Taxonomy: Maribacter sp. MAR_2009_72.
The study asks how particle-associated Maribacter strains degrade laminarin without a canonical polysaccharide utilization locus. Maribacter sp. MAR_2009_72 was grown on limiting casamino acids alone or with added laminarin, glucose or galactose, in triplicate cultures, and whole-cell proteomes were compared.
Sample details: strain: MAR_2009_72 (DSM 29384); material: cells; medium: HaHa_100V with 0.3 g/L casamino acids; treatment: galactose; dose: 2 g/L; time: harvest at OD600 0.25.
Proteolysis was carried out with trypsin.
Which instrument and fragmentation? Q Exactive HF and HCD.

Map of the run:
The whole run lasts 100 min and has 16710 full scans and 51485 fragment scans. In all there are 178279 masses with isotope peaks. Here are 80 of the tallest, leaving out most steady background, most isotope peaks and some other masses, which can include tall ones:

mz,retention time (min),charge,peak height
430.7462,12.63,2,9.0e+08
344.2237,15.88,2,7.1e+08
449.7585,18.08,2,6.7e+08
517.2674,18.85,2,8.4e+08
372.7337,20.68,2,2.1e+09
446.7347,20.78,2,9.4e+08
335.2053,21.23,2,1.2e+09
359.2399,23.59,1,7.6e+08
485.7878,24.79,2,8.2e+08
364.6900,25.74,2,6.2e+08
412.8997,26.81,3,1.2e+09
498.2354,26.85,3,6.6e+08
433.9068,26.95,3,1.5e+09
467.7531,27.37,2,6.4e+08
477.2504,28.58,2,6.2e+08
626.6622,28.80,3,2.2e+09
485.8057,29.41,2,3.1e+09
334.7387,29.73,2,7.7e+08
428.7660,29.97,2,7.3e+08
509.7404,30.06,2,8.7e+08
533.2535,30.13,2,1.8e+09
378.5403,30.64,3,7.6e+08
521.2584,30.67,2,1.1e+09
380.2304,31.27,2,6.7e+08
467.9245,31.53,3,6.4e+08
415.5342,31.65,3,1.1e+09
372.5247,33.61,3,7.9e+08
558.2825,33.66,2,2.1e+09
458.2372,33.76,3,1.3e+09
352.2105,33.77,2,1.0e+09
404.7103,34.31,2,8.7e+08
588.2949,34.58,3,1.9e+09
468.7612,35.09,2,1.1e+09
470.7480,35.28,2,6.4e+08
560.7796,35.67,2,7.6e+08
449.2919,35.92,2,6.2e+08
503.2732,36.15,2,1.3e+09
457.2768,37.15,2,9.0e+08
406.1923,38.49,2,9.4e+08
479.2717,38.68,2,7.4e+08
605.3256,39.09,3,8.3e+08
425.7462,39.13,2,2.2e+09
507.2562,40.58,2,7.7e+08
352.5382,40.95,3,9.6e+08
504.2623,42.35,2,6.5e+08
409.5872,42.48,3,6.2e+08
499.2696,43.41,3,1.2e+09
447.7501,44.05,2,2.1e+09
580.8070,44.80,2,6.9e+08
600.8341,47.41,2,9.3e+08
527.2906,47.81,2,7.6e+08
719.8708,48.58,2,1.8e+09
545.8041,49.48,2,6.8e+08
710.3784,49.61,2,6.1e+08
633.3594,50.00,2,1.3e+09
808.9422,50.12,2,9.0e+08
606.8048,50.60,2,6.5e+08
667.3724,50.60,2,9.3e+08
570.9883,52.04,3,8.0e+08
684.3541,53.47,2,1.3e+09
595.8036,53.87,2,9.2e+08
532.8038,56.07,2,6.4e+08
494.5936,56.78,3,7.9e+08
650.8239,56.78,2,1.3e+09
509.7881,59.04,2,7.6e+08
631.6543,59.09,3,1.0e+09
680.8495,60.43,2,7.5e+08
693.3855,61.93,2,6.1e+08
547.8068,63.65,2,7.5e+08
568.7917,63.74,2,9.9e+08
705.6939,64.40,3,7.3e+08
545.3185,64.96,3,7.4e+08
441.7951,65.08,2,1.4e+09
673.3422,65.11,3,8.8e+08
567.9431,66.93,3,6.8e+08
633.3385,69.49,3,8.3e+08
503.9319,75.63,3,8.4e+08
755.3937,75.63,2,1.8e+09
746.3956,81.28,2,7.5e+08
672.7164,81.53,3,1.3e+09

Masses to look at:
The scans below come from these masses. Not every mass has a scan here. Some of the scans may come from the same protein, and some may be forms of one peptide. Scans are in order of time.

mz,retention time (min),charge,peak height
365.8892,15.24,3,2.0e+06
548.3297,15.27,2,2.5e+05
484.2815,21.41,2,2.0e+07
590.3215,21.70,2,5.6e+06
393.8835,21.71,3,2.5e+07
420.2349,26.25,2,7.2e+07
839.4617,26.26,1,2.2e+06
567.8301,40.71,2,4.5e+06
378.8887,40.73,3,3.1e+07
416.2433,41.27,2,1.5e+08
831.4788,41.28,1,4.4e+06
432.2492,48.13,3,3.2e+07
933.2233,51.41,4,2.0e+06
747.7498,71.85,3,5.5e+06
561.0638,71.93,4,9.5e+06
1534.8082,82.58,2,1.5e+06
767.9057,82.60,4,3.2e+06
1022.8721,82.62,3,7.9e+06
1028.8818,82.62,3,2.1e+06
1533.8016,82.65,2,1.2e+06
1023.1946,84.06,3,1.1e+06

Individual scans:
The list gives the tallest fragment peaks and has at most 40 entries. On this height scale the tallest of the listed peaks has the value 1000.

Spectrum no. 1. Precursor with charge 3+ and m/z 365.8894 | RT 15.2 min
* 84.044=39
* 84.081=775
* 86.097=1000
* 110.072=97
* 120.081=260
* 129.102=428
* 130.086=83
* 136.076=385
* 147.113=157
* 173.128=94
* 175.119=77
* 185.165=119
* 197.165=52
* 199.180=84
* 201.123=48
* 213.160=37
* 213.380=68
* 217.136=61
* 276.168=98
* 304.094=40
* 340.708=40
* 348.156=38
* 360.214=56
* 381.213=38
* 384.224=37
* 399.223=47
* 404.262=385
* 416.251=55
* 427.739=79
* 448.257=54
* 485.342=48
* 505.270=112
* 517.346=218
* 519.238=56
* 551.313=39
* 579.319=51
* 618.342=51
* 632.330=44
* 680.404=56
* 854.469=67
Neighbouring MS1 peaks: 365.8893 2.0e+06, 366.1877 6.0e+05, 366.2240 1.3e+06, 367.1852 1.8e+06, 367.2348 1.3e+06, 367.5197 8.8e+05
Match: KISSYITRK
Confidence: secure, 99%
Protein: Molecular chaperone HtpG (CJ263_14560, A0A223V7Y8, Maribacter cobaltidurans)
What each peak is:
Imm-K-NH3: 84.081
Imm-L/I: 86.097
y(1)-H2O: 129.102
y(1)-NH3: 130.086
Imm-Y: 136.076
y(1): 147.113
int IS-CO: 173.128
int IS: 201.123
y(5)++: 340.708
prec-NH3+++: 360.214
y(6)++: 384.224
b(4)-NH3: 399.223
y(3): 404.262
b(4): 416.251
y(7)++: 427.739
y(4): 517.346
b(5): 579.319
y(5): 680.404
y(7): 854.469

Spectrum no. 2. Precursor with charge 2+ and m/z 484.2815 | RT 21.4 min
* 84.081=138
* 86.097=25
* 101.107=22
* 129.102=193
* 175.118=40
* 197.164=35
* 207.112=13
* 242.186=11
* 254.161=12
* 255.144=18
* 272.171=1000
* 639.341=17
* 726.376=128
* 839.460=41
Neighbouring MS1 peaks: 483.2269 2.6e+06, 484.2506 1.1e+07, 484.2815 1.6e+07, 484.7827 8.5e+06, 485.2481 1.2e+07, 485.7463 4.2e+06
Match: KISSYITR
Confidence: secure, 99%
Protein: Molecular chaperone HtpG (CJ263_14560, A0A223V7Y8, Maribacter cobaltidurans)
What each peak is:
Imm-K-NH3: 84.081
Imm-L/I: 86.097
a(1): 101.107
y(1): 175.118
b(2): 242.186
y(5): 639.341
y(6): 726.376
y(7): 839.460

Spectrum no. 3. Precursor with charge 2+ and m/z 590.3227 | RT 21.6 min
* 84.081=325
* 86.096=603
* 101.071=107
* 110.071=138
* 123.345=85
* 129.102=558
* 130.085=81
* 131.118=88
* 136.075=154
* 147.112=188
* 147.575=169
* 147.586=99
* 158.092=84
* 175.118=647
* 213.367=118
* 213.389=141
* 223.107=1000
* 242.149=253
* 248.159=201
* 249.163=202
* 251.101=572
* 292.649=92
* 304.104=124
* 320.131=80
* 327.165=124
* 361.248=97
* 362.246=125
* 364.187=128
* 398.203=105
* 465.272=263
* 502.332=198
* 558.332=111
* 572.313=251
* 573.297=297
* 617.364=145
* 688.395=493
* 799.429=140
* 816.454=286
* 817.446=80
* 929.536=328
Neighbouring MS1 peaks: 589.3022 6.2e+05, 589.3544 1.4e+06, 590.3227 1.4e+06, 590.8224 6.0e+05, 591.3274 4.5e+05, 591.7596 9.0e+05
Match: SYLQADGAVKK
Confidence: secure, 99%
Protein: Molecular chaperone HtpG (CJ263_14560, A0A223V7Y8, Maribacter cobaltidurans)
What each peak is:
Imm-K-NH3: 84.081
Imm-L/I: 86.096
Imm-Q: 101.071
y(1)-H2O: 129.102
y(1)-NH3: 130.085
Imm-Y: 136.075
y(1): 147.112
a(2): 223.107
int LQ: 242.149
b(2): 251.101
b(3): 364.187
y(9)++: 465.272
y(5): 502.332
y(6): 617.364
y(7): 688.395
y(8)-NH3: 799.429
y(8): 816.454
y(9): 929.536

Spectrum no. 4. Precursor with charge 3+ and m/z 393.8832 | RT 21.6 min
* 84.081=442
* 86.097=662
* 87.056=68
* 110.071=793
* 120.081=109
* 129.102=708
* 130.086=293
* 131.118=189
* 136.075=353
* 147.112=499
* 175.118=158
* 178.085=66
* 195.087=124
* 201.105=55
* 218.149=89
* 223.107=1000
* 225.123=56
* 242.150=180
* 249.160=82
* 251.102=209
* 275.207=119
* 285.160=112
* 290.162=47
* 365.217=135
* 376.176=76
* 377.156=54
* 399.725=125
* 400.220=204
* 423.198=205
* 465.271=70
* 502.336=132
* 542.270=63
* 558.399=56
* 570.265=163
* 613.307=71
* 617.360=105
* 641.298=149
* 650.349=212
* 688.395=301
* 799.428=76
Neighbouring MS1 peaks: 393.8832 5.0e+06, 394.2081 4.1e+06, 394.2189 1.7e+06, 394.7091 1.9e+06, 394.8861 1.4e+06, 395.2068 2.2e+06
The same neutral mass as scan 3, at another charge and at about the same time. Shared peaks include that scan's b(2), y(1), y(5), y(6), y(7) and y(9)++.
Match: SYLQADGAVKK
Confidence: secure, 99%
Protein: Molecular chaperone HtpG (CJ263_14560, A0A223V7Y8, Maribacter cobaltidurans)
What each peak is:
Imm-K-NH3: 84.081
Imm-L/I: 86.097
y(1)-H2O: 129.102
y(1)-NH3: 130.086
Imm-Y: 136.075
y(1): 147.112
a(2): 223.107
int LQ: 242.150
b(2): 251.102
y(2): 275.207
y(8)-H2O++: 399.725
y(8)-NH3++: 400.220
y(9)++: 465.271
y(5): 502.336
y(6): 617.360
y(7): 688.395
y(8)-NH3: 799.428

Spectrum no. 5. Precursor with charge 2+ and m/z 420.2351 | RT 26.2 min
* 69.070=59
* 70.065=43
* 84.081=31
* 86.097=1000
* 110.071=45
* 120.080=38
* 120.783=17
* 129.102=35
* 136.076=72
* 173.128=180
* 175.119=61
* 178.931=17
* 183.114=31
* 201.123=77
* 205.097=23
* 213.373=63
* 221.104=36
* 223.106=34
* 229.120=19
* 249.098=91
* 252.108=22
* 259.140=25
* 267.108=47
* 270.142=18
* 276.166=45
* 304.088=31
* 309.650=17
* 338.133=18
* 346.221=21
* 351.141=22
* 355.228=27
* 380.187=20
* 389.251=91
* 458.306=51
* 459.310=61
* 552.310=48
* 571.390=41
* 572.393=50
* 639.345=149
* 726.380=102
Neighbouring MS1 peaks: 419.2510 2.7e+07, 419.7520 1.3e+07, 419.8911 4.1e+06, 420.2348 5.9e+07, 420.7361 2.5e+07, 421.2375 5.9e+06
Compared with scan 2, the neutral mass is about 128.09 Da lighter. Recurring here: that scan's y(1), y(5) and y(6).
Match: ISSYITR
Confidence: secure, 99%
Protein: Molecular chaperone HtpG (CJ263_14560, A0A223V7Y8, Maribacter cobaltidurans)
What each peak is:
Imm-L/I: 86.097
Imm-Y: 136.076
a(2): 173.128
y(1): 175.119
b(2)-H2O: 183.114
b(2): 201.123
y(2)-NH3: 259.140
b(3)-H2O: 270.142
y(2): 276.166
int SSY: 338.133
y(3): 389.251
y(4): 552.310
y(5): 639.345
y(6): 726.380

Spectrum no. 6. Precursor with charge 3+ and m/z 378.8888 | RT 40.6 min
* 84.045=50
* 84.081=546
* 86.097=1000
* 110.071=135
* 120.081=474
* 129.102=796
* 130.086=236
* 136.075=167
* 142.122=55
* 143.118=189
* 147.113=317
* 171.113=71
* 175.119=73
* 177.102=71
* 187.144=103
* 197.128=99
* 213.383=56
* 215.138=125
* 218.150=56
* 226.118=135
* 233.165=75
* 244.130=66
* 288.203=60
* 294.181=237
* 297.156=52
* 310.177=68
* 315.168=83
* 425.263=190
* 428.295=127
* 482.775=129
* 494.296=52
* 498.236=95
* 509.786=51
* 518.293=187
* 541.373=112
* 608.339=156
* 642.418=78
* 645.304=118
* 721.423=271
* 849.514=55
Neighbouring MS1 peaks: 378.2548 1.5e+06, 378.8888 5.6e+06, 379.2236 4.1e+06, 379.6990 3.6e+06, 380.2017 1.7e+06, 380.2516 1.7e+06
Match: VADKLNSLFK
Confidence: secure, 99%
Protein: Molecular chaperone HtpG (CJ263_14560, A0A223V7Y8, Maribacter cobaltidurans)
What each peak is:
Imm-K-NH3: 84.081
Imm-L/I: 86.097
Imm-F: 120.081
y(1)-H2O: 129.102
y(1)-NH3: 130.086
a(2): 143.118
y(1): 147.113
b(2): 171.113
int DK: 244.130
y(2): 294.181
int ADK: 315.168
y(7)++: 425.263
y(8)++: 482.775
y(4): 494.296
y(9)-NH3++: 509.786
y(9)++: 518.293
y(5): 608.339
y(6): 721.423
y(7): 849.514

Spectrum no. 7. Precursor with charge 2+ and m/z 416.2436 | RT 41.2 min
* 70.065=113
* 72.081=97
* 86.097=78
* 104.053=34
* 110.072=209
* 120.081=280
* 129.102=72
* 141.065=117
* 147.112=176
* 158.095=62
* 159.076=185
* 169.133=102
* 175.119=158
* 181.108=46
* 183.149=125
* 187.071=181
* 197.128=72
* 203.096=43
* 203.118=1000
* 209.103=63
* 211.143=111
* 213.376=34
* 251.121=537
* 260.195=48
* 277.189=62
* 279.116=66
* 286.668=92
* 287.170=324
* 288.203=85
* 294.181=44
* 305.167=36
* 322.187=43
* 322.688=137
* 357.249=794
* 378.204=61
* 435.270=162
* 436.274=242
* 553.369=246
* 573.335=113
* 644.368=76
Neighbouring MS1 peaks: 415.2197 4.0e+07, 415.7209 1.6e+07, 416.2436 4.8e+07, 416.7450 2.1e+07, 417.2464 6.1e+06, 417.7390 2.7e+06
Match: FMPVPIK
Confidence: probable, 95%
Protein: Molecular chaperone HtpG (CJ263_14560, A0A223V7Y8, Maribacter cobaltidurans)
What each peak is:
Imm-P: 70.065
Imm-V: 72.081
Imm-L/I: 86.097
Imm-M: 104.053
Imm-F: 120.081
y(1)-H2O: 129.102
y(1): 147.112
a(2): 251.121
y(2): 260.195
y(5)++: 277.189
b(2): 279.116
int PVP: 294.181
y(3): 357.249
y(5): 553.369

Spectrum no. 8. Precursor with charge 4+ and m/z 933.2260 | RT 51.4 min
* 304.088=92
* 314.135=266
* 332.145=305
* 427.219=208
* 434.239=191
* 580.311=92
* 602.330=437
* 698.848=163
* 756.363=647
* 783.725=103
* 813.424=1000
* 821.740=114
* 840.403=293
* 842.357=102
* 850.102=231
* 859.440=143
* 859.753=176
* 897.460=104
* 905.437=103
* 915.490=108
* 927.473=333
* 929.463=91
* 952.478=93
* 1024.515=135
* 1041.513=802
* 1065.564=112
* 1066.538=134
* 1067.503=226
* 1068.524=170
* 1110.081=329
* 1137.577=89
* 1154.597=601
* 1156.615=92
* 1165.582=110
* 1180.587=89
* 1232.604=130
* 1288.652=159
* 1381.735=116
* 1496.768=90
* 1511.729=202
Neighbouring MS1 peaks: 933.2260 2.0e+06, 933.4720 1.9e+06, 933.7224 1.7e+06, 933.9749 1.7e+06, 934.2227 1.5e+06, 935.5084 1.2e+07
Match: not identified

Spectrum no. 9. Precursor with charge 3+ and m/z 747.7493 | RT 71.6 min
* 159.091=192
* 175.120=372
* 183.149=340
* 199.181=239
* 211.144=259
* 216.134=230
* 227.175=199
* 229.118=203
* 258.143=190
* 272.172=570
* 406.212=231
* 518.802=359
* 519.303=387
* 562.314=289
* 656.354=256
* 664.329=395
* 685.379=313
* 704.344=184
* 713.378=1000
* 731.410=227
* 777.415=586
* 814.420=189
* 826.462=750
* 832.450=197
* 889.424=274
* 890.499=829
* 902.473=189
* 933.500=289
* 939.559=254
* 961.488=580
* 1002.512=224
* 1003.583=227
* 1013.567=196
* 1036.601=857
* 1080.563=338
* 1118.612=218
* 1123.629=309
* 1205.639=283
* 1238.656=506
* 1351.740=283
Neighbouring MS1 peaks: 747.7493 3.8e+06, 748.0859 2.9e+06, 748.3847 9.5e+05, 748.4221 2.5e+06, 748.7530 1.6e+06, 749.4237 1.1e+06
Match: SKGYEVLLLDSPIIGHLMQK
Confidence: secure, 99%
Protein: Molecular chaperone HtpG (CJ263_14560, A0A223V7Y8, Maribacter cobaltidurans)
What each peak is:
int PI-CO: 183.149
int LL-CO: 199.181
int PI: 211.144
b(2): 216.134
int LL: 227.175
int EV: 229.118
y(2)-NH3: 258.143
y(3): 406.212
y(9)++: 518.802
y(9)++ iso1: 519.303
y(10)++: 562.314
y(5): 656.354
b(6): 664.329
y(6): 713.378
b(7): 777.415
y(7): 826.462
b(8): 890.499
b(9): 1003.583
y(9): 1036.601
b(10): 1118.612
y(10): 1123.629
b(11): 1205.639
y(11): 1238.656
y(12): 1351.740

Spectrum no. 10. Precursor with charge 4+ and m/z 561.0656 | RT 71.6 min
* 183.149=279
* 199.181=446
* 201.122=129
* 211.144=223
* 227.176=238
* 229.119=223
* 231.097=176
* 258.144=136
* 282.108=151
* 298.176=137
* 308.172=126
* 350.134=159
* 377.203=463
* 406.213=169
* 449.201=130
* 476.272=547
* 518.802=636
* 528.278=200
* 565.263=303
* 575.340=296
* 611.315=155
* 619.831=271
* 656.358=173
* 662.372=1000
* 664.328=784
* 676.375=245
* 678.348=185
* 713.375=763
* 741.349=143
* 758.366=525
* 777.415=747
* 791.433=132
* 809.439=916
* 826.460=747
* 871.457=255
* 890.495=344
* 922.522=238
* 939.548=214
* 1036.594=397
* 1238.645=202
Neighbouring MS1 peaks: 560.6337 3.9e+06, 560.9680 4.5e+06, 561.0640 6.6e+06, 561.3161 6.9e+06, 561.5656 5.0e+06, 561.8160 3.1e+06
The same neutral mass as scan 9, in a different charge state and at about the same time. Shared peaks include scan 9's b(8), y(3), y(5), y(6), y(7), y(9), y(9)++ and y(11).
Match: SKGYEVLLLDSPIIGHLMQK
Confidence: secure, 99%
Protein: Molecular chaperone HtpG (CJ263_14560, A0A223V7Y8, Maribacter cobaltidurans)
What each peak is:
int PI-CO: 183.149
int LL-CO: 199.181
int EV-CO: 201.122
int PI: 211.144
int LL: 227.176
int EV: 229.119
y(2)-NH3: 258.144
int SPI: 298.176
int IGH: 308.172
int GYE: 350.134
y(3): 406.213
int GYEV: 449.201
y(9)++: 518.802
b(5): 565.263
y(11)-NH3++: 611.315
y(11)++: 619.831
y(5): 656.358
b(6): 664.328
y(12)++: 676.375
y(6): 713.375
b(7): 777.415
y(7)-NH3: 809.439
y(7): 826.460
b(8): 890.495
y(8)-NH3: 922.522
y(8): 939.548
y(9): 1036.594
y(11): 1238.645

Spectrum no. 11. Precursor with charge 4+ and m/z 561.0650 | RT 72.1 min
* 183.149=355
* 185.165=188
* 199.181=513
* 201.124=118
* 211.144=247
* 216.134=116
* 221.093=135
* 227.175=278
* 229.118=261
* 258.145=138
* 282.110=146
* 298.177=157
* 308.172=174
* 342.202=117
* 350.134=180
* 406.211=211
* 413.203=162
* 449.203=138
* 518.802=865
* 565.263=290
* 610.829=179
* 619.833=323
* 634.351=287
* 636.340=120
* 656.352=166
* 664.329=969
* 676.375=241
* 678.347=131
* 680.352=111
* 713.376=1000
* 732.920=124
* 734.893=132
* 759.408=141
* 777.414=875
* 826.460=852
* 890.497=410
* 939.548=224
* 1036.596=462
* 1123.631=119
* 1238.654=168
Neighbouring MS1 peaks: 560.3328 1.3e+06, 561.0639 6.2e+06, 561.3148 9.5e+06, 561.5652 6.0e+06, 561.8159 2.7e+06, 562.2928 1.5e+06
The same precursor as scan 10. Recurring here: that scan's y(6), y(7), y(8), y(9), y(9)++, y(11), y(11)++ and y(12)++.
Match: SKGYEVLLLDSPIIGHLMQK
Confidence: secure, 99%
Protein: Molecular chaperone HtpG (CJ263_14560, A0A223V7Y8, Maribacter cobaltidurans)
What each peak is:
int PI-CO: 183.149
int LL-CO: 199.181
int EV-CO: 201.124
int PI: 211.144
b(2): 216.134
int GY: 221.093
int LL: 227.175
int EV: 229.118
y(2)-NH3: 258.145
int SPI: 298.177
int IGH: 308.172
int EVL: 342.202
int GYE: 350.134
y(3): 406.211
int LDSP: 413.203
int GYEV: 449.203
y(9)++: 518.802
b(5): 565.263
y(11)-H2O++: 610.829
y(11)++: 619.833
a(6): 636.340
y(5): 656.352
b(6): 664.329
y(12)++: 676.375
y(6): 713.376
y(13)++: 732.920
b(7)-H2O: 759.408
b(7): 777.414
y(7): 826.460
b(8): 890.497
y(8): 939.548
y(9): 1036.596
y(10): 1123.631
y(11): 1238.654

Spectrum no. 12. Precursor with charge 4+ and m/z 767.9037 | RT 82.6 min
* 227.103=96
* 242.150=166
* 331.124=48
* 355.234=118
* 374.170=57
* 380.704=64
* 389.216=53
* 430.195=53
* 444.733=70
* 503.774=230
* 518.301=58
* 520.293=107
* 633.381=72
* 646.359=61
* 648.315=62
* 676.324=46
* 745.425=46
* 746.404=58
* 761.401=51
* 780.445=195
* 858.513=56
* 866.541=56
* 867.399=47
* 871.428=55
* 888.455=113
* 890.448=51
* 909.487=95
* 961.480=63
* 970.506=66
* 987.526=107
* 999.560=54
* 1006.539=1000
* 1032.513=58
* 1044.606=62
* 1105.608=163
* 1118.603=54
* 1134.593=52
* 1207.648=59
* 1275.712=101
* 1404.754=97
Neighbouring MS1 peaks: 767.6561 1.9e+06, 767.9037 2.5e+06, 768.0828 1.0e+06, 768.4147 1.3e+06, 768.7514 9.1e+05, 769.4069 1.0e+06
Match: IQLYQNQVFVTDNVEGIVPEFLTMLR picked at isotope +2
Confidence: favoured, 65%
Next best: IQLYQNQVFVTDN[+0.9840]VEGIVPEFLTMLR picked at isotope +1 (outside chance, 35%)
A deamidated peptide is hard to tell from a heavier isotope of the unmodified one.
Protein: Molecular chaperone HtpG (CJ263_14560, A0A223V7Y8, Maribacter cobaltidurans)
What each peak is, assuming the first:
int PE: 227.103
b(2): 242.150
int TDN: 331.124
b(3): 355.234
int PEF: 374.170
int VTDN: 430.195
y(8)++: 503.774
b(4): 518.301
y(4): 520.293
y(5): 633.381
b(5): 646.359
y(6): 780.445
b(7)-NH3: 871.428
b(7): 888.455
y(7): 909.487
b(8)-NH3: 970.506
b(8): 987.526
y(8): 1006.539
y(9): 1105.608
b(9): 1134.593
y(11): 1275.712
y(12): 1404.754

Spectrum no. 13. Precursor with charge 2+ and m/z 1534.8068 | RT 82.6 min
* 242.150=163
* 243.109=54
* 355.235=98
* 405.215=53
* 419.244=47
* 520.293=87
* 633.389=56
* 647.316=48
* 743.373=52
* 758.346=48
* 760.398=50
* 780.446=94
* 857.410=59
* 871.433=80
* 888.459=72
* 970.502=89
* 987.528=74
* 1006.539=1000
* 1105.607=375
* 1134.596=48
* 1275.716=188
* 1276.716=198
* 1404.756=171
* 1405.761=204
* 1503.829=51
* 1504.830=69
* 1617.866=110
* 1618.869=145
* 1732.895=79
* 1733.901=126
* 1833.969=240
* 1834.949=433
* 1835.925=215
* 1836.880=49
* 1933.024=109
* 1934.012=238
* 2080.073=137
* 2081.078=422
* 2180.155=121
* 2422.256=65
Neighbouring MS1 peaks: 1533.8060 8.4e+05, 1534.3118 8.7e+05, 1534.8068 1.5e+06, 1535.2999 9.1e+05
Match: IQLYQNQVFVTDNVEGIVPEFLTMLR picked at isotope +2
Confidence: uncertain, 55%
Next best: IQLYQNQVFVTDN[+0.9840]VEGIVPEFLTMLR picked at isotope +1 (uncertain, 45%)
A deamidated peptide is hard to tell from a heavier isotope of the unmodified one.
Protein: Molecular chaperone HtpG (CJ263_14560, A0A223V7Y8, Maribacter cobaltidurans)
What each peak is, assuming the first:
b(2): 242.150
int QN: 243.109
b(3): 355.235
int QLY: 405.215
y(3): 419.244
y(4): 520.293
b(6)-NH3: 743.373
b(6): 760.398
y(6): 780.446
b(7)-NH3: 871.433
b(7): 888.459
b(8)-NH3: 970.502
b(8): 987.528
y(8): 1006.539
y(9): 1105.607
b(9): 1134.596
y(11): 1275.716
y(11) iso1: 1276.716
y(12): 1404.756
y(12) iso1: 1405.761
y(13): 1503.829
y(13) iso1: 1504.830
y(14): 1617.866
y(14) iso1: 1618.869
y(15): 1732.895
y(15) iso1: 1733.901
y(17): 1933.024
y(17) iso1: 1934.012
y(18): 2080.073
y(18) iso1: 2081.078

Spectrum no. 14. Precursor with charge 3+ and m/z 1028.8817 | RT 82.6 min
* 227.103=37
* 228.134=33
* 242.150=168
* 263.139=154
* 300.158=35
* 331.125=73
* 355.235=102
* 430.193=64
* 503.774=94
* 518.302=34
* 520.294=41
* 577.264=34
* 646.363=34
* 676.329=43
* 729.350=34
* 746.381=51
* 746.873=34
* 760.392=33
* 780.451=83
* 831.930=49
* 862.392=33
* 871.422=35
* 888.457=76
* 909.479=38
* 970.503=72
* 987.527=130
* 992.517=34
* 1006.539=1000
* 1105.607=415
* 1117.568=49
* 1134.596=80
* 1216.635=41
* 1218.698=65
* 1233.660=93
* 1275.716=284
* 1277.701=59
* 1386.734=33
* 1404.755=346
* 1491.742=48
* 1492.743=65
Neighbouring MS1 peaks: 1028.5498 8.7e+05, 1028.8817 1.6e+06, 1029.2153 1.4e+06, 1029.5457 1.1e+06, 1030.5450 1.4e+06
Match: IQLYQNQVFVTDNVEGIVP[+15.9949]EFLTMLR picked at isotope +2
Confidence: uncertain, 45%
Next best: IQLYQNQVFVTDNVEGIVPEFLTM[+15.9949]LR picked at isotope +2 (uncertain, 40%)
Too few site-determining ions to place the modification firmly.
Protein: Molecular chaperone HtpG (CJ263_14560, A0A223V7Y8, Maribacter cobaltidurans)
What each peak is, assuming the first:
b(2): 242.150
int EGI: 300.158
int TDN: 331.125
b(3): 355.235
int VTDN: 430.193
b(4): 518.302
y(4): 520.294
b(5): 646.363
b(6): 760.392
y(6): 780.451
b(7)-NH3: 871.422
b(7): 888.457
y(7): 909.479
b(8)-NH3: 970.503
b(8): 987.527
b(9)-NH3: 1117.568
b(9): 1134.596
b(10)-NH3: 1216.635
b(10): 1233.660

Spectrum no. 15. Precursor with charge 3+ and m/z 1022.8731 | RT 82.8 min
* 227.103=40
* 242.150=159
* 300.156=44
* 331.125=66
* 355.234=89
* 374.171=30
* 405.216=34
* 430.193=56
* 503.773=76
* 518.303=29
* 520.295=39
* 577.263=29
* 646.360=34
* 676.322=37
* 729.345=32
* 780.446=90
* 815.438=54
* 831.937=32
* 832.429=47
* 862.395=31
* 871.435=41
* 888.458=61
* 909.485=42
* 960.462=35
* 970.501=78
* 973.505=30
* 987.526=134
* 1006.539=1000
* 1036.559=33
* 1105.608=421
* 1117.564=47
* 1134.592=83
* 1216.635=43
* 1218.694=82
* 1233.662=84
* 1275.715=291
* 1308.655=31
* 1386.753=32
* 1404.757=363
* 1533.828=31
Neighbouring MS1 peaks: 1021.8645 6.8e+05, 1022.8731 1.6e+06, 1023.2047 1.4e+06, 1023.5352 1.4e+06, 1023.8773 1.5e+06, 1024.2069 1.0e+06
Match: IQLYQNQVFVTDNVEGIVPEFLTMLR
Confidence: secure, 99%
Protein: Molecular chaperone HtpG (CJ263_14560, A0A223V7Y8, Maribacter cobaltidurans)
What each peak is:
int PE: 227.103
b(2): 242.150
int EGI: 300.156
int TDN: 331.125
b(3): 355.234
int PEF: 374.171
int QLY: 405.216
int VTDN: 430.193
y(8)++: 503.773
b(4): 518.303
y(4): 520.295
b(5): 646.360
y(6): 780.446
b(7)-NH3: 871.435
b(7): 888.458
y(7): 909.485
b(8)-NH3: 970.501
b(8): 987.526
y(8): 1006.539
y(9): 1105.608
b(9)-NH3: 1117.564
b(9): 1134.592
b(10)-NH3: 1216.635
y(10): 1218.694
b(10): 1233.662
y(11): 1275.715
y(12)-H2O: 1386.753
y(12): 1404.757

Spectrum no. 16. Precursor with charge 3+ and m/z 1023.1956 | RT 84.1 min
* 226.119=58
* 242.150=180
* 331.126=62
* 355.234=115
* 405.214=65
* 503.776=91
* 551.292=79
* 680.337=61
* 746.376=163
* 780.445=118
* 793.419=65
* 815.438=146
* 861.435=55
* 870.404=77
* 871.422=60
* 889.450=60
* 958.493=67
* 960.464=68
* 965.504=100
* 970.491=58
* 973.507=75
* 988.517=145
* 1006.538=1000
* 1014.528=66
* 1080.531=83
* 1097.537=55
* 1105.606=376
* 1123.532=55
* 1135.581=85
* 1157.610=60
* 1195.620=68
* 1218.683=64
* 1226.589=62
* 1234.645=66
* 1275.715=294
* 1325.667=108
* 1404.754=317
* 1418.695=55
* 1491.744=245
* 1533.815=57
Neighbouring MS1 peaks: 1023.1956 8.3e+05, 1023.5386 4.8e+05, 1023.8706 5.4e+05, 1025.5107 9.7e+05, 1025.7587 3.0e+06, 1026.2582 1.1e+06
Match: IQLYQN[+0.9840]QVFVTDNVEGIVPEFLTMLR
Confidence: uncertain, 45%
Next best: IQLYQNQ[+0.9840]VFVTDNVEGIVPEFLTMLR (outside chance, 25%); IQLYQ[+0.9840]NQVFVTDNVEGIVPEFLTMLR (outside chance, 15%)
Too few site-determining ions to place the modification firmly.
Protein: Molecular chaperone HtpG (CJ263_14560, A0A223V7Y8, Maribacter cobaltidurans)
What each peak is, assuming the first:
b(2): 242.150
int TDN: 331.126
b(3): 355.234
int QLY: 405.214
y(8)++: 503.776
y(6): 780.445
b(7)-H2O: 871.422
b(7): 889.450
y(17)-NH3++: 958.493
b(8)-H2O: 970.491
b(8): 988.517
y(8): 1006.538
y(9): 1105.606
b(9): 1135.581
y(10): 1218.683
b(10): 1234.645
y(11): 1275.715
y(12): 1404.754

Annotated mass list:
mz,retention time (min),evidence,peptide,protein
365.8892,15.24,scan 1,KISSYITRK,Molecular chaperone HtpG (A0A223V7Y8)
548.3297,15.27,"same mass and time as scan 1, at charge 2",KISSYITRK,Molecular chaperone HtpG (A0A223V7Y8)
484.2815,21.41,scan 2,KISSYITR,Molecular chaperone HtpG (A0A223V7Y8)
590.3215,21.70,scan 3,SYLQADGAVKK,Molecular chaperone HtpG (A0A223V7Y8)
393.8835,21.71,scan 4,SYLQADGAVKK,Molecular chaperone HtpG (A0A223V7Y8)
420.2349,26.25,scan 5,ISSYITR,Molecular chaperone HtpG (A0A223V7Y8)
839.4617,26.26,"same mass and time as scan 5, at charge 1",ISSYITR,Molecular chaperone HtpG (A0A223V7Y8)
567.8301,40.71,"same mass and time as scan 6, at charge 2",VADKLNSLFK,Molecular chaperone HtpG (A0A223V7Y8)
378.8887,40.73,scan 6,VADKLNSLFK,Molecular chaperone HtpG (A0A223V7Y8)
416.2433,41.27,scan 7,FMPVPIK,Molecular chaperone HtpG (A0A223V7Y8)
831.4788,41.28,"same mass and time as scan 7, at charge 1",FMPVPIK,Molecular chaperone HtpG (A0A223V7Y8)
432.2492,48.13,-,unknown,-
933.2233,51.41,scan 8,unknown,-
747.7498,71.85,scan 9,SKGYEVLLLDSPIIGHLMQK,Molecular chaperone HtpG (A0A223V7Y8)
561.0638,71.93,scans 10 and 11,SKGYEVLLLDSPIIGHLMQK,Molecular chaperone HtpG (A0A223V7Y8)
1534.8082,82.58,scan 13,IQLYQNQVFVTDNVEGIVPEFLTMLR picked at isotope +2 (uncertain),Molecular chaperone HtpG (A0A223V7Y8)
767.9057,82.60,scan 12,IQLYQNQVFVTDNVEGIVPEFLTMLR picked at isotope +2 (uncertain),Molecular chaperone HtpG (A0A223V7Y8)
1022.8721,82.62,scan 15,IQLYQNQVFVTDNVEGIVPEFLTMLR,Molecular chaperone HtpG (A0A223V7Y8)
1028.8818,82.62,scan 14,IQLYQNQVFVTDNVEGIVP[+15.9949]EFLTMLR picked at isotope +2 (site uncertain),Molecular chaperone HtpG (A0A223V7Y8)
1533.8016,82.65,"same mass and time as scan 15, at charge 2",IQLYQNQVFVTDNVEGIVPEFLTMLR,Molecular chaperone HtpG (A0A223V7Y8)
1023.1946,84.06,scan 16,IQLYQN[+0.9840]QVFVTDNVEGIVPEFLTMLR (site uncertain),Molecular chaperone HtpG (A0A223V7Y8)

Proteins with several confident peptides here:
- Scans 1, 2, 3, 4, 5, 6, 7, 9, 10, 11, 12, 13, 14, 15 and 16: 8 peptides of Molecular chaperone HtpG (CJ263_14560, A0A223V7Y8, Maribacter cobaltidurans). These scans cover residues 196-202, 299-324, 339-367 and 452-471 of its 629 residues.